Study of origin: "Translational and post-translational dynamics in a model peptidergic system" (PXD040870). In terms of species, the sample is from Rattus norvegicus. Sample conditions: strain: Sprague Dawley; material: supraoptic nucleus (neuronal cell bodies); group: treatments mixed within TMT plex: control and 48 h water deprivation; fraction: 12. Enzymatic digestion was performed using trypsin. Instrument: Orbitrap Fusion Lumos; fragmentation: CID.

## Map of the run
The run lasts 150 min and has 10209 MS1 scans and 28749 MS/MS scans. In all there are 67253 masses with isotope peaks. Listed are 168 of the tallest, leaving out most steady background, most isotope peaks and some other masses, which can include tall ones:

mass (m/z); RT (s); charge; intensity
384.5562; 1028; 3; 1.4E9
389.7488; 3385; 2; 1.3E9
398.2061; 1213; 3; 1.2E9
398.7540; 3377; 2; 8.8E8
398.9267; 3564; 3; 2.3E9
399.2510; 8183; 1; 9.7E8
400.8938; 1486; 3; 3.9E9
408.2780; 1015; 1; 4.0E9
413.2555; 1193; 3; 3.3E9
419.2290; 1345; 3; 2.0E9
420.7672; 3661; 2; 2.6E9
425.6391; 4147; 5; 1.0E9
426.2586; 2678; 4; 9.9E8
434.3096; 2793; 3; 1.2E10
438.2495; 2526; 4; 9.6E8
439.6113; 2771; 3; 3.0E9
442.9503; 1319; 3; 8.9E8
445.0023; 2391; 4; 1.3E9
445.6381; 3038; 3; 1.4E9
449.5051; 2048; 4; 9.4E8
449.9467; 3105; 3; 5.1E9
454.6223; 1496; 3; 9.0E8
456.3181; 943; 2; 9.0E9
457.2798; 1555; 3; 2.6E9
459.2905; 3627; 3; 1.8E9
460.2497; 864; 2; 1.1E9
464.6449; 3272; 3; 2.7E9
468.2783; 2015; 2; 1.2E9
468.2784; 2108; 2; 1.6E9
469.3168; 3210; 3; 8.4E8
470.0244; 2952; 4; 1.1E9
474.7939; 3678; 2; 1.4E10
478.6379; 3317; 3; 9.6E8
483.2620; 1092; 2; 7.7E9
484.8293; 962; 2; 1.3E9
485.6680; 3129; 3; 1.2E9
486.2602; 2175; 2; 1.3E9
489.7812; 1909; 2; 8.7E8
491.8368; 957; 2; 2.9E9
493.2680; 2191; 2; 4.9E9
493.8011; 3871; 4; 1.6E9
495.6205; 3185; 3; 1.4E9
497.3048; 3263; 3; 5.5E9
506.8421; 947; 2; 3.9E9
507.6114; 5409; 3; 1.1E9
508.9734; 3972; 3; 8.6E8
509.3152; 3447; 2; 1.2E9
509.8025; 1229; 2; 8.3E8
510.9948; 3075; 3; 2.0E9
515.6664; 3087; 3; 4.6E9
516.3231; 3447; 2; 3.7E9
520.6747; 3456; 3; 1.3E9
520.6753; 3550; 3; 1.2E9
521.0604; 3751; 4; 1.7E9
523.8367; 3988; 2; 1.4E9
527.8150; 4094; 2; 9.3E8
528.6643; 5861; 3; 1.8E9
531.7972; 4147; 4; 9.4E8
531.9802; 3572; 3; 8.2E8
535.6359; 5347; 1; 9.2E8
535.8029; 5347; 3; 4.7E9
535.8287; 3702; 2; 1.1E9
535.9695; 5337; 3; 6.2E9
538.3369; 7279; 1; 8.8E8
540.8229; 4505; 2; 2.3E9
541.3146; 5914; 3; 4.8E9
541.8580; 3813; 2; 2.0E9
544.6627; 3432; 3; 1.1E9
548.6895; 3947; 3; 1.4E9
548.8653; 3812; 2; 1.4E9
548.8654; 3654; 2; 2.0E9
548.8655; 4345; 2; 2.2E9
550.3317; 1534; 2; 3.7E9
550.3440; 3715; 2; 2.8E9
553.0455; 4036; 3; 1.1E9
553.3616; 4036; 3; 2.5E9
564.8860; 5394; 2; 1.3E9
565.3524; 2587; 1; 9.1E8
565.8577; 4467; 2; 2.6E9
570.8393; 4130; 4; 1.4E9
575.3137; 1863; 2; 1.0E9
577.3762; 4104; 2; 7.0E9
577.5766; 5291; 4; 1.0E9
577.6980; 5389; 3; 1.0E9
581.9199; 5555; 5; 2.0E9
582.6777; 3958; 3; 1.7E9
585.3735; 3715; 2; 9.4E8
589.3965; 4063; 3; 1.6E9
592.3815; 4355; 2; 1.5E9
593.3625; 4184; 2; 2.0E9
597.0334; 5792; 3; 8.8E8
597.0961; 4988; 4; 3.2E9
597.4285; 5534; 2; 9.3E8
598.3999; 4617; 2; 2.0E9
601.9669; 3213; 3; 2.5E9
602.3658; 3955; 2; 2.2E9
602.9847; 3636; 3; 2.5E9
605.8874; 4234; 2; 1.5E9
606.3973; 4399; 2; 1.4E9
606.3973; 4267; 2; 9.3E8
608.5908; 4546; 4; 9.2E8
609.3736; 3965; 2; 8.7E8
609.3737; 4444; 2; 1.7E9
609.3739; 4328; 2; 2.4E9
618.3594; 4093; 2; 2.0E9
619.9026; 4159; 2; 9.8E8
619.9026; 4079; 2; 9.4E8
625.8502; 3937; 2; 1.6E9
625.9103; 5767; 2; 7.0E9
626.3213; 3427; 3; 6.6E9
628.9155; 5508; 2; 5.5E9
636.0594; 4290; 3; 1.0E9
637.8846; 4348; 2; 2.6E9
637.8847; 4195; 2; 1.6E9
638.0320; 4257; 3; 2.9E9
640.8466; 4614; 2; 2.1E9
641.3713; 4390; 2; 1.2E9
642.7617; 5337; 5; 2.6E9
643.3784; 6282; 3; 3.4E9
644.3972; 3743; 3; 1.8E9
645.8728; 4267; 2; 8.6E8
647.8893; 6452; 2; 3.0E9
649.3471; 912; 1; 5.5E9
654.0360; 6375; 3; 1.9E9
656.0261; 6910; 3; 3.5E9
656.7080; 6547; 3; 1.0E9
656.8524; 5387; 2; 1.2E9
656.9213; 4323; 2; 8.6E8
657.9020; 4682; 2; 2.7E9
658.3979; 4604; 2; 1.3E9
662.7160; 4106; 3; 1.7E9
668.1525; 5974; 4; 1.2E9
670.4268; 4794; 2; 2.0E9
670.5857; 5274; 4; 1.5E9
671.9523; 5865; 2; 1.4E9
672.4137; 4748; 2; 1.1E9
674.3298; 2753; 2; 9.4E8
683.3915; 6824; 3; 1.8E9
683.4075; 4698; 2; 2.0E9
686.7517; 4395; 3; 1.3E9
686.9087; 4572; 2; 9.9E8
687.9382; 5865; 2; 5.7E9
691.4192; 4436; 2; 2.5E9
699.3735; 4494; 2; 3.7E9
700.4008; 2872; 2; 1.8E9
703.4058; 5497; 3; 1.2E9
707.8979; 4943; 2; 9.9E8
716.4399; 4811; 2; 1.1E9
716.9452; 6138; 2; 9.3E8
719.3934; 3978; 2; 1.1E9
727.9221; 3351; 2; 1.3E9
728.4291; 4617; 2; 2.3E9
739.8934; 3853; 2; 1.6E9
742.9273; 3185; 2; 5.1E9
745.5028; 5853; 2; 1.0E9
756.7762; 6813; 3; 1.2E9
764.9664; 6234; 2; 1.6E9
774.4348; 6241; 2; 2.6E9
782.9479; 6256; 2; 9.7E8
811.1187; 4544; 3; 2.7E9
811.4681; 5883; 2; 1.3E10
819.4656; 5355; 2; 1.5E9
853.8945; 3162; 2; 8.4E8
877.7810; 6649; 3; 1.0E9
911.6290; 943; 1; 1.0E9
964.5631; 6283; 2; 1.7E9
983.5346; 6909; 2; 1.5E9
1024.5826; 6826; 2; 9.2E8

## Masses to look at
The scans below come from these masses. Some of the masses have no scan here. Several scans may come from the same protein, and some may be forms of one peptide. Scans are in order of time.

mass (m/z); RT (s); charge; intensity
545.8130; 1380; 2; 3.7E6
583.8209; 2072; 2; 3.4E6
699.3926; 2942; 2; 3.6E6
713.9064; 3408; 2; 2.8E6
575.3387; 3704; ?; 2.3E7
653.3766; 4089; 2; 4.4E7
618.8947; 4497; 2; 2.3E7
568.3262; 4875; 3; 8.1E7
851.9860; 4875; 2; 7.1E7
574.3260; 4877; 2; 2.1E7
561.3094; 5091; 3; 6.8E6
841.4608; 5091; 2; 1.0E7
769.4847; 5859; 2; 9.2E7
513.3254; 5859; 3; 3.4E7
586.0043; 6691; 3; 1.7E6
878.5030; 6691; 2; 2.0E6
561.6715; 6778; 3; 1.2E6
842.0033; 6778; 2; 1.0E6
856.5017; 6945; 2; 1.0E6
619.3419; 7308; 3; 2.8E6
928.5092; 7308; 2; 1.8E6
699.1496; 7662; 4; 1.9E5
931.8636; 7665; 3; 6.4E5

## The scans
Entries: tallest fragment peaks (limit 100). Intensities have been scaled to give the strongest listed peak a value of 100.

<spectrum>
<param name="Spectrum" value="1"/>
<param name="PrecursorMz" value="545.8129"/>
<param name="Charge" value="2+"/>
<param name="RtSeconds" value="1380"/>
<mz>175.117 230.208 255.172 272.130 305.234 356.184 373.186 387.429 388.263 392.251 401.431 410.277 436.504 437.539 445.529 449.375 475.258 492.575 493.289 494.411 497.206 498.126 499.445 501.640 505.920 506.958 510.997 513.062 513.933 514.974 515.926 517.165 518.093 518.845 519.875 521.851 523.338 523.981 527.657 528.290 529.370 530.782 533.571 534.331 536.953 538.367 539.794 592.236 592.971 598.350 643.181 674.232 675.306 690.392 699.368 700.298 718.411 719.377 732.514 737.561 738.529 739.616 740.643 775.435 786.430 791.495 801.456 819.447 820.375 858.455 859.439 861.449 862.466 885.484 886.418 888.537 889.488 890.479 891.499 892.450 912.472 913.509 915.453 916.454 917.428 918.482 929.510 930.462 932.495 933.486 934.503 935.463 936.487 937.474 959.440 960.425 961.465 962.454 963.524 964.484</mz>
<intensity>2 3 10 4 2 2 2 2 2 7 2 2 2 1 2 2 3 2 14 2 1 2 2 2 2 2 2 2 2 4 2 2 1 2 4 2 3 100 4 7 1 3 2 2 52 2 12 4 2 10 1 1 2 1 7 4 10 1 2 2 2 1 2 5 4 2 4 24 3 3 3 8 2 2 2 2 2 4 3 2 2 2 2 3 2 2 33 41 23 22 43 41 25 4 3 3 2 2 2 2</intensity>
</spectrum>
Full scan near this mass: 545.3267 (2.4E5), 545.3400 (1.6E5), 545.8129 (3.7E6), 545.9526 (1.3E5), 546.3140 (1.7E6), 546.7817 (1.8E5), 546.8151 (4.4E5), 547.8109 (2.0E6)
Rank 1: [TMTpro]-STPQTPR
How sure: high
Lower-ranked matches: none
Protein: Growth arrest-specific 2 like 1 (Predicted), isoform CRA_b (Gas2l1, A6IKK5)
Peak annotations: 819.447 [b5+], 493.289 [b2+], 598.350 [y5+], 718.411 [b4+], 392.251 [b1+], 699.368 [y6+], 801.456 [b5-H2O+], 175.117 [y1+], 356.184 [y3-NH3+]

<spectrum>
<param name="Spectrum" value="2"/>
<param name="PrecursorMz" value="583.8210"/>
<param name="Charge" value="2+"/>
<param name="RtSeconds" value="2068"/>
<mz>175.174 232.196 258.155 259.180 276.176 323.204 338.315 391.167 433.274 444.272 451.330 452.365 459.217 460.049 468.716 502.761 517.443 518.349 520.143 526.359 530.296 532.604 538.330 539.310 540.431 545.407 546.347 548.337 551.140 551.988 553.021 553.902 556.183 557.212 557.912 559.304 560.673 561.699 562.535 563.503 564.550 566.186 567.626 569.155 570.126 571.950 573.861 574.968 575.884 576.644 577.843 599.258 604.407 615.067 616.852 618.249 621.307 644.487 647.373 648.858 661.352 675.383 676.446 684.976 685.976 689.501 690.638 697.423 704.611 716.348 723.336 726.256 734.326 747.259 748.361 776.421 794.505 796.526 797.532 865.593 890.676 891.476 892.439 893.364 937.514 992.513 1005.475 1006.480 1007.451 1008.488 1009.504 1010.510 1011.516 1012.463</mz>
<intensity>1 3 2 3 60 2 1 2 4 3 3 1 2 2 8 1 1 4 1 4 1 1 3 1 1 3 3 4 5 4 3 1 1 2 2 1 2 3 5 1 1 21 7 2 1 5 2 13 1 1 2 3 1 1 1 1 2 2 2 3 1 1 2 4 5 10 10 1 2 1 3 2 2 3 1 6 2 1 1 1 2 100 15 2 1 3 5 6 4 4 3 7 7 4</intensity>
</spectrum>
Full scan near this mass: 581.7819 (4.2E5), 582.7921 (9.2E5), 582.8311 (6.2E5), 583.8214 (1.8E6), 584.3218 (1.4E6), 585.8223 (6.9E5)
Rank 1: [TMTpro]-QLTEDTR
How sure: high
Lower-ranked matches: none
Protein: Nuclear factor NF-kappa-B p105 subunit (Nfkb1, Q63369)
Peak annotations: 891.476 [b5+], 276.176 [y2+], 776.421 [b4+], 433.274 [b1+], 518.349 [a2+], 546.347 [b2+], 992.513 [b6+], 621.307 [y5+], 258.155 [y2-H2O+], 716.348 [y6-H2O+]

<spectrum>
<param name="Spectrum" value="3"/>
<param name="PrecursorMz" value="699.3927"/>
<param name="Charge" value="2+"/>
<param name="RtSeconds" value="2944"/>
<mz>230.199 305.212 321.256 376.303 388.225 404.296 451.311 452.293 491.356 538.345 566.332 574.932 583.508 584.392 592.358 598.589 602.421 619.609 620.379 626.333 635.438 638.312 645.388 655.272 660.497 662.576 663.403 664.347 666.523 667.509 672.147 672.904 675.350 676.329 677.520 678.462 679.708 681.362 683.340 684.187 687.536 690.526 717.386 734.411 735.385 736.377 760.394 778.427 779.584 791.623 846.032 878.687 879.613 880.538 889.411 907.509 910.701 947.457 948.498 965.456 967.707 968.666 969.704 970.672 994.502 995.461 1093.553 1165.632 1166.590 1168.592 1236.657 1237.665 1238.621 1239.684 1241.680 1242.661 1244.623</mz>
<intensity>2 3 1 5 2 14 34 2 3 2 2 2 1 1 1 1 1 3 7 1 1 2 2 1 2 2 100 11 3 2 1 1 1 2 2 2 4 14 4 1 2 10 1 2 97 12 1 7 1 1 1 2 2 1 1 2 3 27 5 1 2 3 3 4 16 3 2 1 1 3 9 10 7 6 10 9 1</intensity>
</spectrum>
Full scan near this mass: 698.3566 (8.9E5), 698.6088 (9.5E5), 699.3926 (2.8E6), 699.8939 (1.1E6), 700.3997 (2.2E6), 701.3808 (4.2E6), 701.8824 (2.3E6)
Rank 1: [TMTpro]-VSEDPDK[TMTpro]
How sure: high
Lower-ranked matches: none
Protein: HIG1 domain family, member 1B (Predicted), isoform CRA_a (Higd1b, A6HJM9)
Peak annotations: 663.403 [y3+], 735.385 [b4+], 451.311 [y1+], 947.457 [b6+], 994.502 [y6+], 404.296 [b1+], 736.377 [b4+ M+1], 620.379 [b3+], 778.427 [y4+], 305.212 [tag ion], 645.388 [y3-H2O+], 566.332 [y2+], 760.394 [y4-H2O+], 592.358 [a3+], 717.386 [b4-H2O+]

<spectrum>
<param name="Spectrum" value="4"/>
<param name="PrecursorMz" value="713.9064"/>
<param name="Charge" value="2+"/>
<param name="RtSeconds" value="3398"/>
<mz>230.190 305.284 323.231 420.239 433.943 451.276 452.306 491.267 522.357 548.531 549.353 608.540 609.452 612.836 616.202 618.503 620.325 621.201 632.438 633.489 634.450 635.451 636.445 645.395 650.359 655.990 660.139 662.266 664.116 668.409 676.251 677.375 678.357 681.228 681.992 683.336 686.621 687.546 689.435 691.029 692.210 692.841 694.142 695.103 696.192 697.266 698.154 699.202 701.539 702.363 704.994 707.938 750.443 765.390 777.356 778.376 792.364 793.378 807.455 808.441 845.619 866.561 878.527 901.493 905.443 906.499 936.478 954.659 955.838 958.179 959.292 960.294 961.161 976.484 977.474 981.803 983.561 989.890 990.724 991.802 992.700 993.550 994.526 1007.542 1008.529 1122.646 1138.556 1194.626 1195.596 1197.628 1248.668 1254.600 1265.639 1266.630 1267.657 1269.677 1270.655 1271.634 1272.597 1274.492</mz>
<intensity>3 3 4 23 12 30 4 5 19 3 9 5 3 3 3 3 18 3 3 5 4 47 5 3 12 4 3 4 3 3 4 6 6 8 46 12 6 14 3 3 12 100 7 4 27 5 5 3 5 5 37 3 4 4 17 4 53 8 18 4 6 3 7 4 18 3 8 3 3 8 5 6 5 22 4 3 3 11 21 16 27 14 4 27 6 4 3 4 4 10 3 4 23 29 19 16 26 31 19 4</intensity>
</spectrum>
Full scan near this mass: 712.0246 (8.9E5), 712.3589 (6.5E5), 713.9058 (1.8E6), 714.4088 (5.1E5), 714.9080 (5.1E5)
Rank 1: [TMTpro]-DAEGDIAK[TMTpro]
How sure: very high
Lower-ranked matches: none
Protein: Crystallin beta-gamma domain containing 3 (Crybg3, M0RDY6)
Peak annotations: 792.364 [b5+], 635.451 [y3+], 1007.542 [y7+], 420.239 [b1+], 976.484 [b7+], 522.357 [y2+], 905.443 [b6+], 620.325 [b3+], 807.455 [y5+], 793.378 [b5+ M+1], 1008.529 [y7+ M+1], 636.445 [y3+ M+1], 491.267 [b2+], 750.443 [y4+], 977.474 [b7+ M+1]

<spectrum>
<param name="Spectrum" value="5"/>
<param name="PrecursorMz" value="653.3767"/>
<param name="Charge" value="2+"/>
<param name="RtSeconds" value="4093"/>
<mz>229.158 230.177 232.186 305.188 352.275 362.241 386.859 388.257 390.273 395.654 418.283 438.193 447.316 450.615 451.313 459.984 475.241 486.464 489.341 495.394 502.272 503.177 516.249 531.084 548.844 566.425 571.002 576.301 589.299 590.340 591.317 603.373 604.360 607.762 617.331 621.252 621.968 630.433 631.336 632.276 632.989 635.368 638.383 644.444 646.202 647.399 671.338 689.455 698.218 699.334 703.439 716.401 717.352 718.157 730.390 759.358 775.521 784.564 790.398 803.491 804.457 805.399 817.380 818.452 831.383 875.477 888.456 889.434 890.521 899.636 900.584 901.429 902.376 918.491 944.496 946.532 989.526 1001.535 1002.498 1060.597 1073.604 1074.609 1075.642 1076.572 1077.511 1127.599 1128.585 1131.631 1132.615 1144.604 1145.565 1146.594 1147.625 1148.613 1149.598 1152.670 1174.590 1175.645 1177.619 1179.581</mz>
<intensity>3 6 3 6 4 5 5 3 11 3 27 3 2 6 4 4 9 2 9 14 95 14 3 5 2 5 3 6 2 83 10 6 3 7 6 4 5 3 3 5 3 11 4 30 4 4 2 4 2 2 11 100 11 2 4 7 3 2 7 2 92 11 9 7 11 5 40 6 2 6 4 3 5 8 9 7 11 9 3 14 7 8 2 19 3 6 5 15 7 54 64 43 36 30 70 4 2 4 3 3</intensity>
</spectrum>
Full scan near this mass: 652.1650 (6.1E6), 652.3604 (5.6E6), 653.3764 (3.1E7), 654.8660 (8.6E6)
Rank 1: [TMTpro]-IASLDAANAR
How sure: very high
Lower-ranked matches: none
Protein: Disabled homolog 2-interacting protein (Dab2ip, Q6P730)
Peak annotations: 502.272 [y5+], 804.457 [b5+], 888.456 [y9+], 418.283 [b1+], 1131.631 [b9+], 1060.597 [b8+], 489.341 [b2+], 946.532 [b7+], 689.455 [b4+], 730.390 [y7+]

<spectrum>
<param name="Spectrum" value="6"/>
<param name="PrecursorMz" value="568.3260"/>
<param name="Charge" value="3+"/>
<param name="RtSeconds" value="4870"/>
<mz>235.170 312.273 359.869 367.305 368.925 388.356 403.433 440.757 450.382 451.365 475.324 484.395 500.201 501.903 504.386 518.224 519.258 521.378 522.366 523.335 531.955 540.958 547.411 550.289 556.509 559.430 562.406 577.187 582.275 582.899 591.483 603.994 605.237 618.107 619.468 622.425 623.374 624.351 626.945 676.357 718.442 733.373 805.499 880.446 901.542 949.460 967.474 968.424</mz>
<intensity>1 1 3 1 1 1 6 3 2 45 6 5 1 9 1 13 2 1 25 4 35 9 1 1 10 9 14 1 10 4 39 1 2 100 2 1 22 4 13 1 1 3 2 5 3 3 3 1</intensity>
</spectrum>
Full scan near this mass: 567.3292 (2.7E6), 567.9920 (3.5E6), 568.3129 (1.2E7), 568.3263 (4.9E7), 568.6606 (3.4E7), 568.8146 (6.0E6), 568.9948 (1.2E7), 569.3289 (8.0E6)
Rank 1: [TMTpro]-QNEGFSLTAK[TMTpro]
How sure: high
Lower-ranked matches: none
Protein: Complement C3 (C3, P01026)
Peak annotations: 522.366 [y2+], 880.446 [b5+], 949.460 [b6-H2O+], 733.373 [b4+], 967.474 [b6+], 805.499 [y5-H2O+], 676.357 [b3+]

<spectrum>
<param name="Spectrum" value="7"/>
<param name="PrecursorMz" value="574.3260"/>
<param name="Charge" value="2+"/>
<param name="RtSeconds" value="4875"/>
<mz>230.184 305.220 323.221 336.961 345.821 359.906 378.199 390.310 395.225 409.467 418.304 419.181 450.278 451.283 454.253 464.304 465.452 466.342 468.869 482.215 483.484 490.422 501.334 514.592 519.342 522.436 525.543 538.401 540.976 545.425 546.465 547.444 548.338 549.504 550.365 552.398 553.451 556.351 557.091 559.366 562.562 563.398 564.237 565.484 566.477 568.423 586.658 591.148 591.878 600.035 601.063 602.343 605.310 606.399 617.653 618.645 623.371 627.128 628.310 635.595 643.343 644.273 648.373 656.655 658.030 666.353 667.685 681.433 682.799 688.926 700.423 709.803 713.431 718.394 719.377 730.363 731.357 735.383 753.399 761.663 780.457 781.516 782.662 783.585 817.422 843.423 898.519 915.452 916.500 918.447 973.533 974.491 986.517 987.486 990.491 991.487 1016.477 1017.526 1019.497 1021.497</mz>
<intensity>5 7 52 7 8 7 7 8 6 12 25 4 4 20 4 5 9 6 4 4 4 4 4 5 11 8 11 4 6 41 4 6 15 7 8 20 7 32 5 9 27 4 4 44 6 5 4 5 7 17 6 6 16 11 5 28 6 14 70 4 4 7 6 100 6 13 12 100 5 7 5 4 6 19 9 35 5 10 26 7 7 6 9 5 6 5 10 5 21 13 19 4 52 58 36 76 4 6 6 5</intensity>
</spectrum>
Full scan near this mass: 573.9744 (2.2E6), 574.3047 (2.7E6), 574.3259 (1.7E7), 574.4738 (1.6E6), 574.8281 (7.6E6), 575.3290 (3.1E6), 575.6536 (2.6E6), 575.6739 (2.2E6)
Rank 1: [TMTpro]-LTFSYGR
How sure: moderate
Lower-ranked matches: none
Protein: Fructose-bisphosphate aldolase C (Aldoc, P09117) (or a close relative), if the peptide is right
Peak annotations: 730.363 [y6+], 418.304 [b1+], 916.500 [b5+], 973.533 [b6+], 519.342 [b2+], 898.519 [b5-H2O+], 390.310 [a1+], 305.220 [tag ion], 731.357 [y6+ M+1], 501.334 [b2-H2O+]

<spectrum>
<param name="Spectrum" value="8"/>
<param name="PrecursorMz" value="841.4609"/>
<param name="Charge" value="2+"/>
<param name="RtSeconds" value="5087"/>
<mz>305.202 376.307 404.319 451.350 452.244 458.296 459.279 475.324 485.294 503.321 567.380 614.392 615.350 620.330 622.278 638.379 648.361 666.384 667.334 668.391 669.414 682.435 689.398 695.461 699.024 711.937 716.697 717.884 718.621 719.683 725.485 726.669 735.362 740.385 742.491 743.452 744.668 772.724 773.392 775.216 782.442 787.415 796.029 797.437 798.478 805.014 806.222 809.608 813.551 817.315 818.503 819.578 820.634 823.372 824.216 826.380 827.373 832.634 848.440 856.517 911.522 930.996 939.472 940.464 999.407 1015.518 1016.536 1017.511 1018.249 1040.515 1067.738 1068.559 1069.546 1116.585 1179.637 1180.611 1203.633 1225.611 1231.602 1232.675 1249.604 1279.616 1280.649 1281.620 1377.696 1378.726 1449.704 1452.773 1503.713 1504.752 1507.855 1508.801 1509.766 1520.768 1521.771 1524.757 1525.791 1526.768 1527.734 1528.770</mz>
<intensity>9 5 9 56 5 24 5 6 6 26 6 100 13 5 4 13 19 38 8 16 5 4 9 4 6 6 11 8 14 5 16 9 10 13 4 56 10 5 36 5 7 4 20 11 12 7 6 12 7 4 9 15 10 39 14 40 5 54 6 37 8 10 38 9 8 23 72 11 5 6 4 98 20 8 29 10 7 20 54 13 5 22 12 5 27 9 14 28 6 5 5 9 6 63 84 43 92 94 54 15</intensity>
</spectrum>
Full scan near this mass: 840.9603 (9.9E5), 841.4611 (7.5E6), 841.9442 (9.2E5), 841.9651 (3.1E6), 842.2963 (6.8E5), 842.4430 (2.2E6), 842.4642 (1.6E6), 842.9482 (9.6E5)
Rank 1: [TMTpro]-PTYC[Carbamidomethyl]LEYK[TMTpro]
How sure: very high
Lower-ranked matches: none
Protein: Glycerophosphocholine cholinephosphodiesterase ENPP6 (Enpp6, B0BND0)
Peak annotations: 614.392 [y2+], 1068.559 [b6+], 1016.536 [y5+], 743.452 [y3+], 1231.602 [b7+], 826.380 [b4+], 939.472 [b5+], 666.384 [b3+], 856.517 [y4+], 1179.637 [y6+], 503.321 [b2+], 1069.546 [b6+ M+1], 648.361 [b3-H2O+], 638.379 [a3+], 1280.649 [y7+], 940.464 [b5+ M+1], 485.294 [b2-H2O+], 475.324 [a2+], 827.373 [b4+ M+1]

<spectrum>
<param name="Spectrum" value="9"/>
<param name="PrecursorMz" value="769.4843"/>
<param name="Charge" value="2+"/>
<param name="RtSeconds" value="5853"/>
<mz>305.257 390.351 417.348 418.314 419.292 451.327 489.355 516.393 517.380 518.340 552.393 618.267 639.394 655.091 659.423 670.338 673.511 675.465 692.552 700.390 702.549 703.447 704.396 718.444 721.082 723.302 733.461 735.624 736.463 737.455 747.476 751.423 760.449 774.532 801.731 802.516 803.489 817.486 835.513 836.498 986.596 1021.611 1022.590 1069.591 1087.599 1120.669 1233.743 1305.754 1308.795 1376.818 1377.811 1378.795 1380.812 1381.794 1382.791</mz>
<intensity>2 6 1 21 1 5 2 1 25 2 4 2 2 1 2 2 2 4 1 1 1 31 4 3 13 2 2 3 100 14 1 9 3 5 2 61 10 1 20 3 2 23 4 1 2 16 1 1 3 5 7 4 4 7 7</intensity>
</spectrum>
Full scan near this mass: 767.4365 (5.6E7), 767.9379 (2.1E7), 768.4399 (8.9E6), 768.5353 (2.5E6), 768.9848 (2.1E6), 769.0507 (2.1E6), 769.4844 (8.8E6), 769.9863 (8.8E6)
Rank 1: [TMTpro]-LVWVPSTK[TMTpro]
How sure: very high
Lower-ranked matches: none
Protein: Myosin-9 (Myh9, Q62812)
Peak annotations: 736.463 [y4+], 802.516 [b4+], 703.447 [b3+], 517.380 [b2+], 1021.611 [y6+], 418.314 [b1+], 835.513 [y5+], 1120.669 [y7+], 737.455 [y4+ M+1], 451.327 [y1+], 774.532 [a4+], 675.465 [a3+], 718.444 [y4-H2O+], 760.449 [precursor-H2O++], 639.394 [y3+], 489.355 [a2+], 986.596 [b6+], 817.486 [y5-H2O+]

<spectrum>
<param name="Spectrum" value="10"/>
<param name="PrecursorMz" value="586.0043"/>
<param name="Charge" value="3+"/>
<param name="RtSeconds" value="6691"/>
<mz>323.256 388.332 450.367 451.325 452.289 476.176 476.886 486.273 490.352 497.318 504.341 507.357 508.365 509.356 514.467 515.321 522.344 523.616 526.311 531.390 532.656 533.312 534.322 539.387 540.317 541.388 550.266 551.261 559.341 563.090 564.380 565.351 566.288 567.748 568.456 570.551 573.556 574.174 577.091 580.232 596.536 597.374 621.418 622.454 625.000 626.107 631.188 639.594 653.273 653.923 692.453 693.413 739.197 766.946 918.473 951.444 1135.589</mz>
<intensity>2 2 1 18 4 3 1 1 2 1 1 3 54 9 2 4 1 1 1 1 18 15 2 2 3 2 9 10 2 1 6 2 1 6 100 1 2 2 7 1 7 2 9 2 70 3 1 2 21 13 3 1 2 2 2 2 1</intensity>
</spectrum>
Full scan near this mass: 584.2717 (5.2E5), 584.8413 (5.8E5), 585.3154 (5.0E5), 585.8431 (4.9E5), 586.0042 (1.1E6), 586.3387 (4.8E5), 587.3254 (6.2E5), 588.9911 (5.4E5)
Rank 1: [TMTpro]-MWEEAIALGK[TMTpro]
How sure: high
Lower-ranked matches: none
Protein: Dedicator of cyto-kinesis 1 (Dock1, A0ABK0LYE1)
Peak annotations: 621.418 [y3+], 692.453 [y4+], 951.444 [b5+]

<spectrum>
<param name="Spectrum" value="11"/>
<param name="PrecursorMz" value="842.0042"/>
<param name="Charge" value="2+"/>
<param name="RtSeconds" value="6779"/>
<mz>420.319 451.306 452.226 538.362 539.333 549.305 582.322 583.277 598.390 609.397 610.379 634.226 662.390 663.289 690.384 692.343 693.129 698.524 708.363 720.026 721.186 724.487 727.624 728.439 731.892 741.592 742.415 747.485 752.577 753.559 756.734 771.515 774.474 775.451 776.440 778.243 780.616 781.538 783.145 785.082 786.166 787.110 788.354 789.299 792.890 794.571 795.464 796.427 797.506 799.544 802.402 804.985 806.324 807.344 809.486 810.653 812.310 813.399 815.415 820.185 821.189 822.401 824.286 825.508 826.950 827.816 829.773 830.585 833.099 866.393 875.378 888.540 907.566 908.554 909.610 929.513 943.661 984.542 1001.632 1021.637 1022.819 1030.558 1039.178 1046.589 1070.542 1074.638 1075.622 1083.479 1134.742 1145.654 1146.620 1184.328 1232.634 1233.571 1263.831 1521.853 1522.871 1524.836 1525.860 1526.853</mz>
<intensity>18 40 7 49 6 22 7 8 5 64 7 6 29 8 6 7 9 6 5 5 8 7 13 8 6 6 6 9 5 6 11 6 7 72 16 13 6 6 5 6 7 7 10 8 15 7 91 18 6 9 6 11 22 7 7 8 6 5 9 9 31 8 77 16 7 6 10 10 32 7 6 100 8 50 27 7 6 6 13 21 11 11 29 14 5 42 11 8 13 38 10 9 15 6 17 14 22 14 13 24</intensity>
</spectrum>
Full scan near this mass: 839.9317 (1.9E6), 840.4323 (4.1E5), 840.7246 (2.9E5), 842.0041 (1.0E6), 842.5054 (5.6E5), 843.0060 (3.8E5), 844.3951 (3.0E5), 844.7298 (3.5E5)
Rank 1: [TMTpro]-DELLLWASK[TMTpro]
How sure: very high
Lower-ranked matches: none
Protein: Basement membrane-specific heparan sulfate proteoglycan core protein (Lama1, D4A409)
Peak annotations: 888.540 [b5+], 795.464 [y4+], 775.451 [b4+], 609.397 [y3+], 908.554 [y5+], 538.362 [y2+], 1074.638 [b6+], 451.306 [y1+], 1145.654 [b7+], 662.390 [b3+], 549.305 [b2+], 1021.637 [y6+], 1134.742 [y7+]

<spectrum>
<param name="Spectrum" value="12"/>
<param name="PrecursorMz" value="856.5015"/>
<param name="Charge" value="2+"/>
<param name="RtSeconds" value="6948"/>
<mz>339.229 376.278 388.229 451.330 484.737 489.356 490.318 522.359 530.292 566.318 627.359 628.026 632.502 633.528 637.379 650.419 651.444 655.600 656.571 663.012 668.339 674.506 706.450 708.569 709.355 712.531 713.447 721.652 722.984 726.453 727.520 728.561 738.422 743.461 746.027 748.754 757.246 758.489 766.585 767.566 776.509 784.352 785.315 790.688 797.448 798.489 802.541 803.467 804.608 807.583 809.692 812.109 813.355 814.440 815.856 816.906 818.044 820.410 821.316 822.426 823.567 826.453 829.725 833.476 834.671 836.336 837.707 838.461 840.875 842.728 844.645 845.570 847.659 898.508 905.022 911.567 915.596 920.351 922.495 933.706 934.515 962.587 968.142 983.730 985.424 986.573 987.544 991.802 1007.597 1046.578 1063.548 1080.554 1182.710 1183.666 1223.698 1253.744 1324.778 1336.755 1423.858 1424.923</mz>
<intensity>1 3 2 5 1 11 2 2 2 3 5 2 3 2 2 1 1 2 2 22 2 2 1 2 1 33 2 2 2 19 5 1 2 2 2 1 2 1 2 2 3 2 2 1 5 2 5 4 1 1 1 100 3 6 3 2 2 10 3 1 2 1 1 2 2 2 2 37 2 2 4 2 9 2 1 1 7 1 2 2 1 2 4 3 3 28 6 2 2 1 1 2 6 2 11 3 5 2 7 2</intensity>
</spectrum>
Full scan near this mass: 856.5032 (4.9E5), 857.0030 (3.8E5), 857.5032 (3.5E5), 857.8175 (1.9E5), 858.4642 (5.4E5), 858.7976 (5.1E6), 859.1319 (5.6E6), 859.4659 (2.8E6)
Rank 1: [TMTpro]-AIPDLTAPVAAVQAA
How sure: high
Lower-ranked matches: none
Protein: Vinculin (Vcl, P85972)
Peak annotations: 986.573 [b7+], 1223.698 [y13+], 1423.858 [b12+], 1182.710 [b9+], 1324.778 [b11+], 797.448 [y9+], 1253.744 [b10+], 530.292 [y6+], 1336.755 [y14+], 388.229 [y4+], 898.508 [y10+]

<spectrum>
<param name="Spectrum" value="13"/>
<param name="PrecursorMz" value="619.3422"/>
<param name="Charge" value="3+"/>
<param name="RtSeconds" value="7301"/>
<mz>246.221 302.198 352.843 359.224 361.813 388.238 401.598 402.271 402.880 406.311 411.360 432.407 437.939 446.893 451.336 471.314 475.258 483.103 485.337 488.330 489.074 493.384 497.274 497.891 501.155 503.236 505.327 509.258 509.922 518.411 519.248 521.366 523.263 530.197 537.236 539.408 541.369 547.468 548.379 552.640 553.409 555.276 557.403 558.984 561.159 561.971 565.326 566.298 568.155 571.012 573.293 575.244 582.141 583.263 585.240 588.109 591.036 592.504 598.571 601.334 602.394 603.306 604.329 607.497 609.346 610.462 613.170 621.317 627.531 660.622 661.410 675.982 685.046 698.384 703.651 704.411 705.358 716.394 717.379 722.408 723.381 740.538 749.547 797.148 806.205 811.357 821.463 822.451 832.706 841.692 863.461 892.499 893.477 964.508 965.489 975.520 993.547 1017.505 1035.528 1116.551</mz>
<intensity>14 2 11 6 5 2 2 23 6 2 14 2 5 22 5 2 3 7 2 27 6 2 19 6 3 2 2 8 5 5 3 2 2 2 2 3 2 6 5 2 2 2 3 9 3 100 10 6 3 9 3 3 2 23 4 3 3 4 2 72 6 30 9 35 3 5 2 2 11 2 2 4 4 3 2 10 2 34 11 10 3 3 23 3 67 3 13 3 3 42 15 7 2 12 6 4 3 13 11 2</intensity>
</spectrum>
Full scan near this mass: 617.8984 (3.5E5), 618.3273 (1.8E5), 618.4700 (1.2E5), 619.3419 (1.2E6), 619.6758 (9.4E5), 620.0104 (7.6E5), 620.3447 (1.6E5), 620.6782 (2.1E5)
Rank 1: [TMTpro]-TSQTVATFLDELAR
How sure: high
Lower-ranked matches: none
Protein: Thimet oligopeptidase (Thop1, P24155)
Peak annotations: 716.394 [y6+], 603.306 [y5+], 863.461 [y7+], 821.463 [b5+], 1017.505 [y9-H2O+], 964.508 [y8+], 717.379 [y13-NH3++], 1035.528 [y9+], 722.408 [b4+], 604.329 [b3-NH3+], 509.258 [y9-H2O++], 892.499 [b6+], 975.520 [b7-H2O+], 698.384 [y6-H2O+], 993.547 [b7+], 705.358 [b4-NH3+]

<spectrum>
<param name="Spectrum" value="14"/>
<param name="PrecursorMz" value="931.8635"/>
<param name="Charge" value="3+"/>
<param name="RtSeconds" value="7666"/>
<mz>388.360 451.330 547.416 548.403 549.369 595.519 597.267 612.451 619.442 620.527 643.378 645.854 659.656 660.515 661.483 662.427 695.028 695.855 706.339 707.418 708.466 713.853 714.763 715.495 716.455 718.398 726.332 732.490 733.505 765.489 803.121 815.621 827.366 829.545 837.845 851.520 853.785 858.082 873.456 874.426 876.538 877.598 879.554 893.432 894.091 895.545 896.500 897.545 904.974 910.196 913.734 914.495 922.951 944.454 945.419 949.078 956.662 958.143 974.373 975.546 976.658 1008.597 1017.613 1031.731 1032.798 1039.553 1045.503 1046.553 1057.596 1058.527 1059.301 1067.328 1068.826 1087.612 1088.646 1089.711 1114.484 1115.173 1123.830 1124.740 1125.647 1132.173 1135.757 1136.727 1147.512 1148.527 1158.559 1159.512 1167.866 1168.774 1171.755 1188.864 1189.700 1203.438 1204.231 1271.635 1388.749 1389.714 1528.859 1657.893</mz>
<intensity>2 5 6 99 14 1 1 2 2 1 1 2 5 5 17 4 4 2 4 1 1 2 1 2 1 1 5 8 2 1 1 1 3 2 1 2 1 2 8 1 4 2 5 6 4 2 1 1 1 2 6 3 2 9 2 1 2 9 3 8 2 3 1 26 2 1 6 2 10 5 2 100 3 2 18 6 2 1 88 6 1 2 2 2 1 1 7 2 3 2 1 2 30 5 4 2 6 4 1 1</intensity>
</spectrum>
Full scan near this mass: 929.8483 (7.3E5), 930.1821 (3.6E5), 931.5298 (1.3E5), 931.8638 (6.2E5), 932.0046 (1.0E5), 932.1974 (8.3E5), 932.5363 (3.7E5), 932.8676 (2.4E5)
Rank 1: [TMTpro]-LGC[Carbamidomethyl]QIVLTPELEGAEFALPK[TMTpro]
How sure: high
Lower-ranked matches: none
Protein: Ferredoxin-2, mitochondrial (Fdx2, A6JNN6)
Peak annotations: 1189.700 [b8+], 1088.646 [b7+], 975.546 [b6+], 732.490 [y4+], 451.330 [y1+], 879.554 [y5+], 1008.597 [y6+], 733.505 [y4+ M+1], 1657.893 [b12+], 1528.859 [b11+]

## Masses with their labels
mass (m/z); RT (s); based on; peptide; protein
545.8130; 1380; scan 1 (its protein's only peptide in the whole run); [TMTpro]-STPQTPR; Gas2l1 (rests on one peptide)
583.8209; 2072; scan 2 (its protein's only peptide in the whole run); [TMTpro]-QLTEDTR; Nfkb1 (rests on one peptide)
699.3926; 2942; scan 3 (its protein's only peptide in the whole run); [TMTpro]-VSEDPDK[TMTpro]; Higd1b (rests on one peptide)
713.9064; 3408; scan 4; [TMTpro]-DAEGDIAK[TMTpro]; Crybg3
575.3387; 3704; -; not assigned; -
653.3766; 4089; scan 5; [TMTpro]-IASLDAANAR; Dab2ip
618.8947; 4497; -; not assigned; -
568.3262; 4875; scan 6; [TMTpro]-QNEGFSLTAK[TMTpro]; C3
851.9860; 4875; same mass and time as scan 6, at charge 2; [TMTpro]-QNEGFSLTAK[TMTpro]; C3
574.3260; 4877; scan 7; [TMTpro]-LTFSYGR (uncertain); Aldoc (or a close relative), if the peptide is right
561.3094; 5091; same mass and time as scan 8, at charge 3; [TMTpro]-PTYC[Carbamidomethyl]LEYK[TMTpro]; Enpp6
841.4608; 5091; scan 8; [TMTpro]-PTYC[Carbamidomethyl]LEYK[TMTpro]; Enpp6
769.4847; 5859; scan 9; [TMTpro]-LVWVPSTK[TMTpro]; Myh9
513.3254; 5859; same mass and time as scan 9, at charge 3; [TMTpro]-LVWVPSTK[TMTpro]; Myh9
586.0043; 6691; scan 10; [TMTpro]-MWEEAIALGK[TMTpro]; Dock1
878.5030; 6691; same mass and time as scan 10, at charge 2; [TMTpro]-MWEEAIALGK[TMTpro]; Dock1
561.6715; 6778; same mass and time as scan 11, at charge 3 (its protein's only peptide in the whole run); [TMTpro]-DELLLWASK[TMTpro]; Lama1 (rests on one peptide)
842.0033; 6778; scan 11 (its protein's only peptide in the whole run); [TMTpro]-DELLLWASK[TMTpro]; Lama1 (rests on one peptide)
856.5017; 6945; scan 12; [TMTpro]-AIPDLTAPVAAVQAA; Vcl
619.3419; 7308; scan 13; [TMTpro]-TSQTVATFLDELAR; Thop1
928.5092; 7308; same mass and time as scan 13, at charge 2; [TMTpro]-TSQTVATFLDELAR; Thop1
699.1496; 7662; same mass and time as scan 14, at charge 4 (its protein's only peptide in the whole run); [TMTpro]-LGC[Carbamidomethyl]QIVLTPELEGAEFALPK[TMTpro]; Fdx2 (rests on one peptide)
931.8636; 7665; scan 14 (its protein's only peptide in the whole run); [TMTpro]-LGC[Carbamidomethyl]QIVLTPELEGAEFALPK[TMTpro]; Fdx2 (rests on one peptide)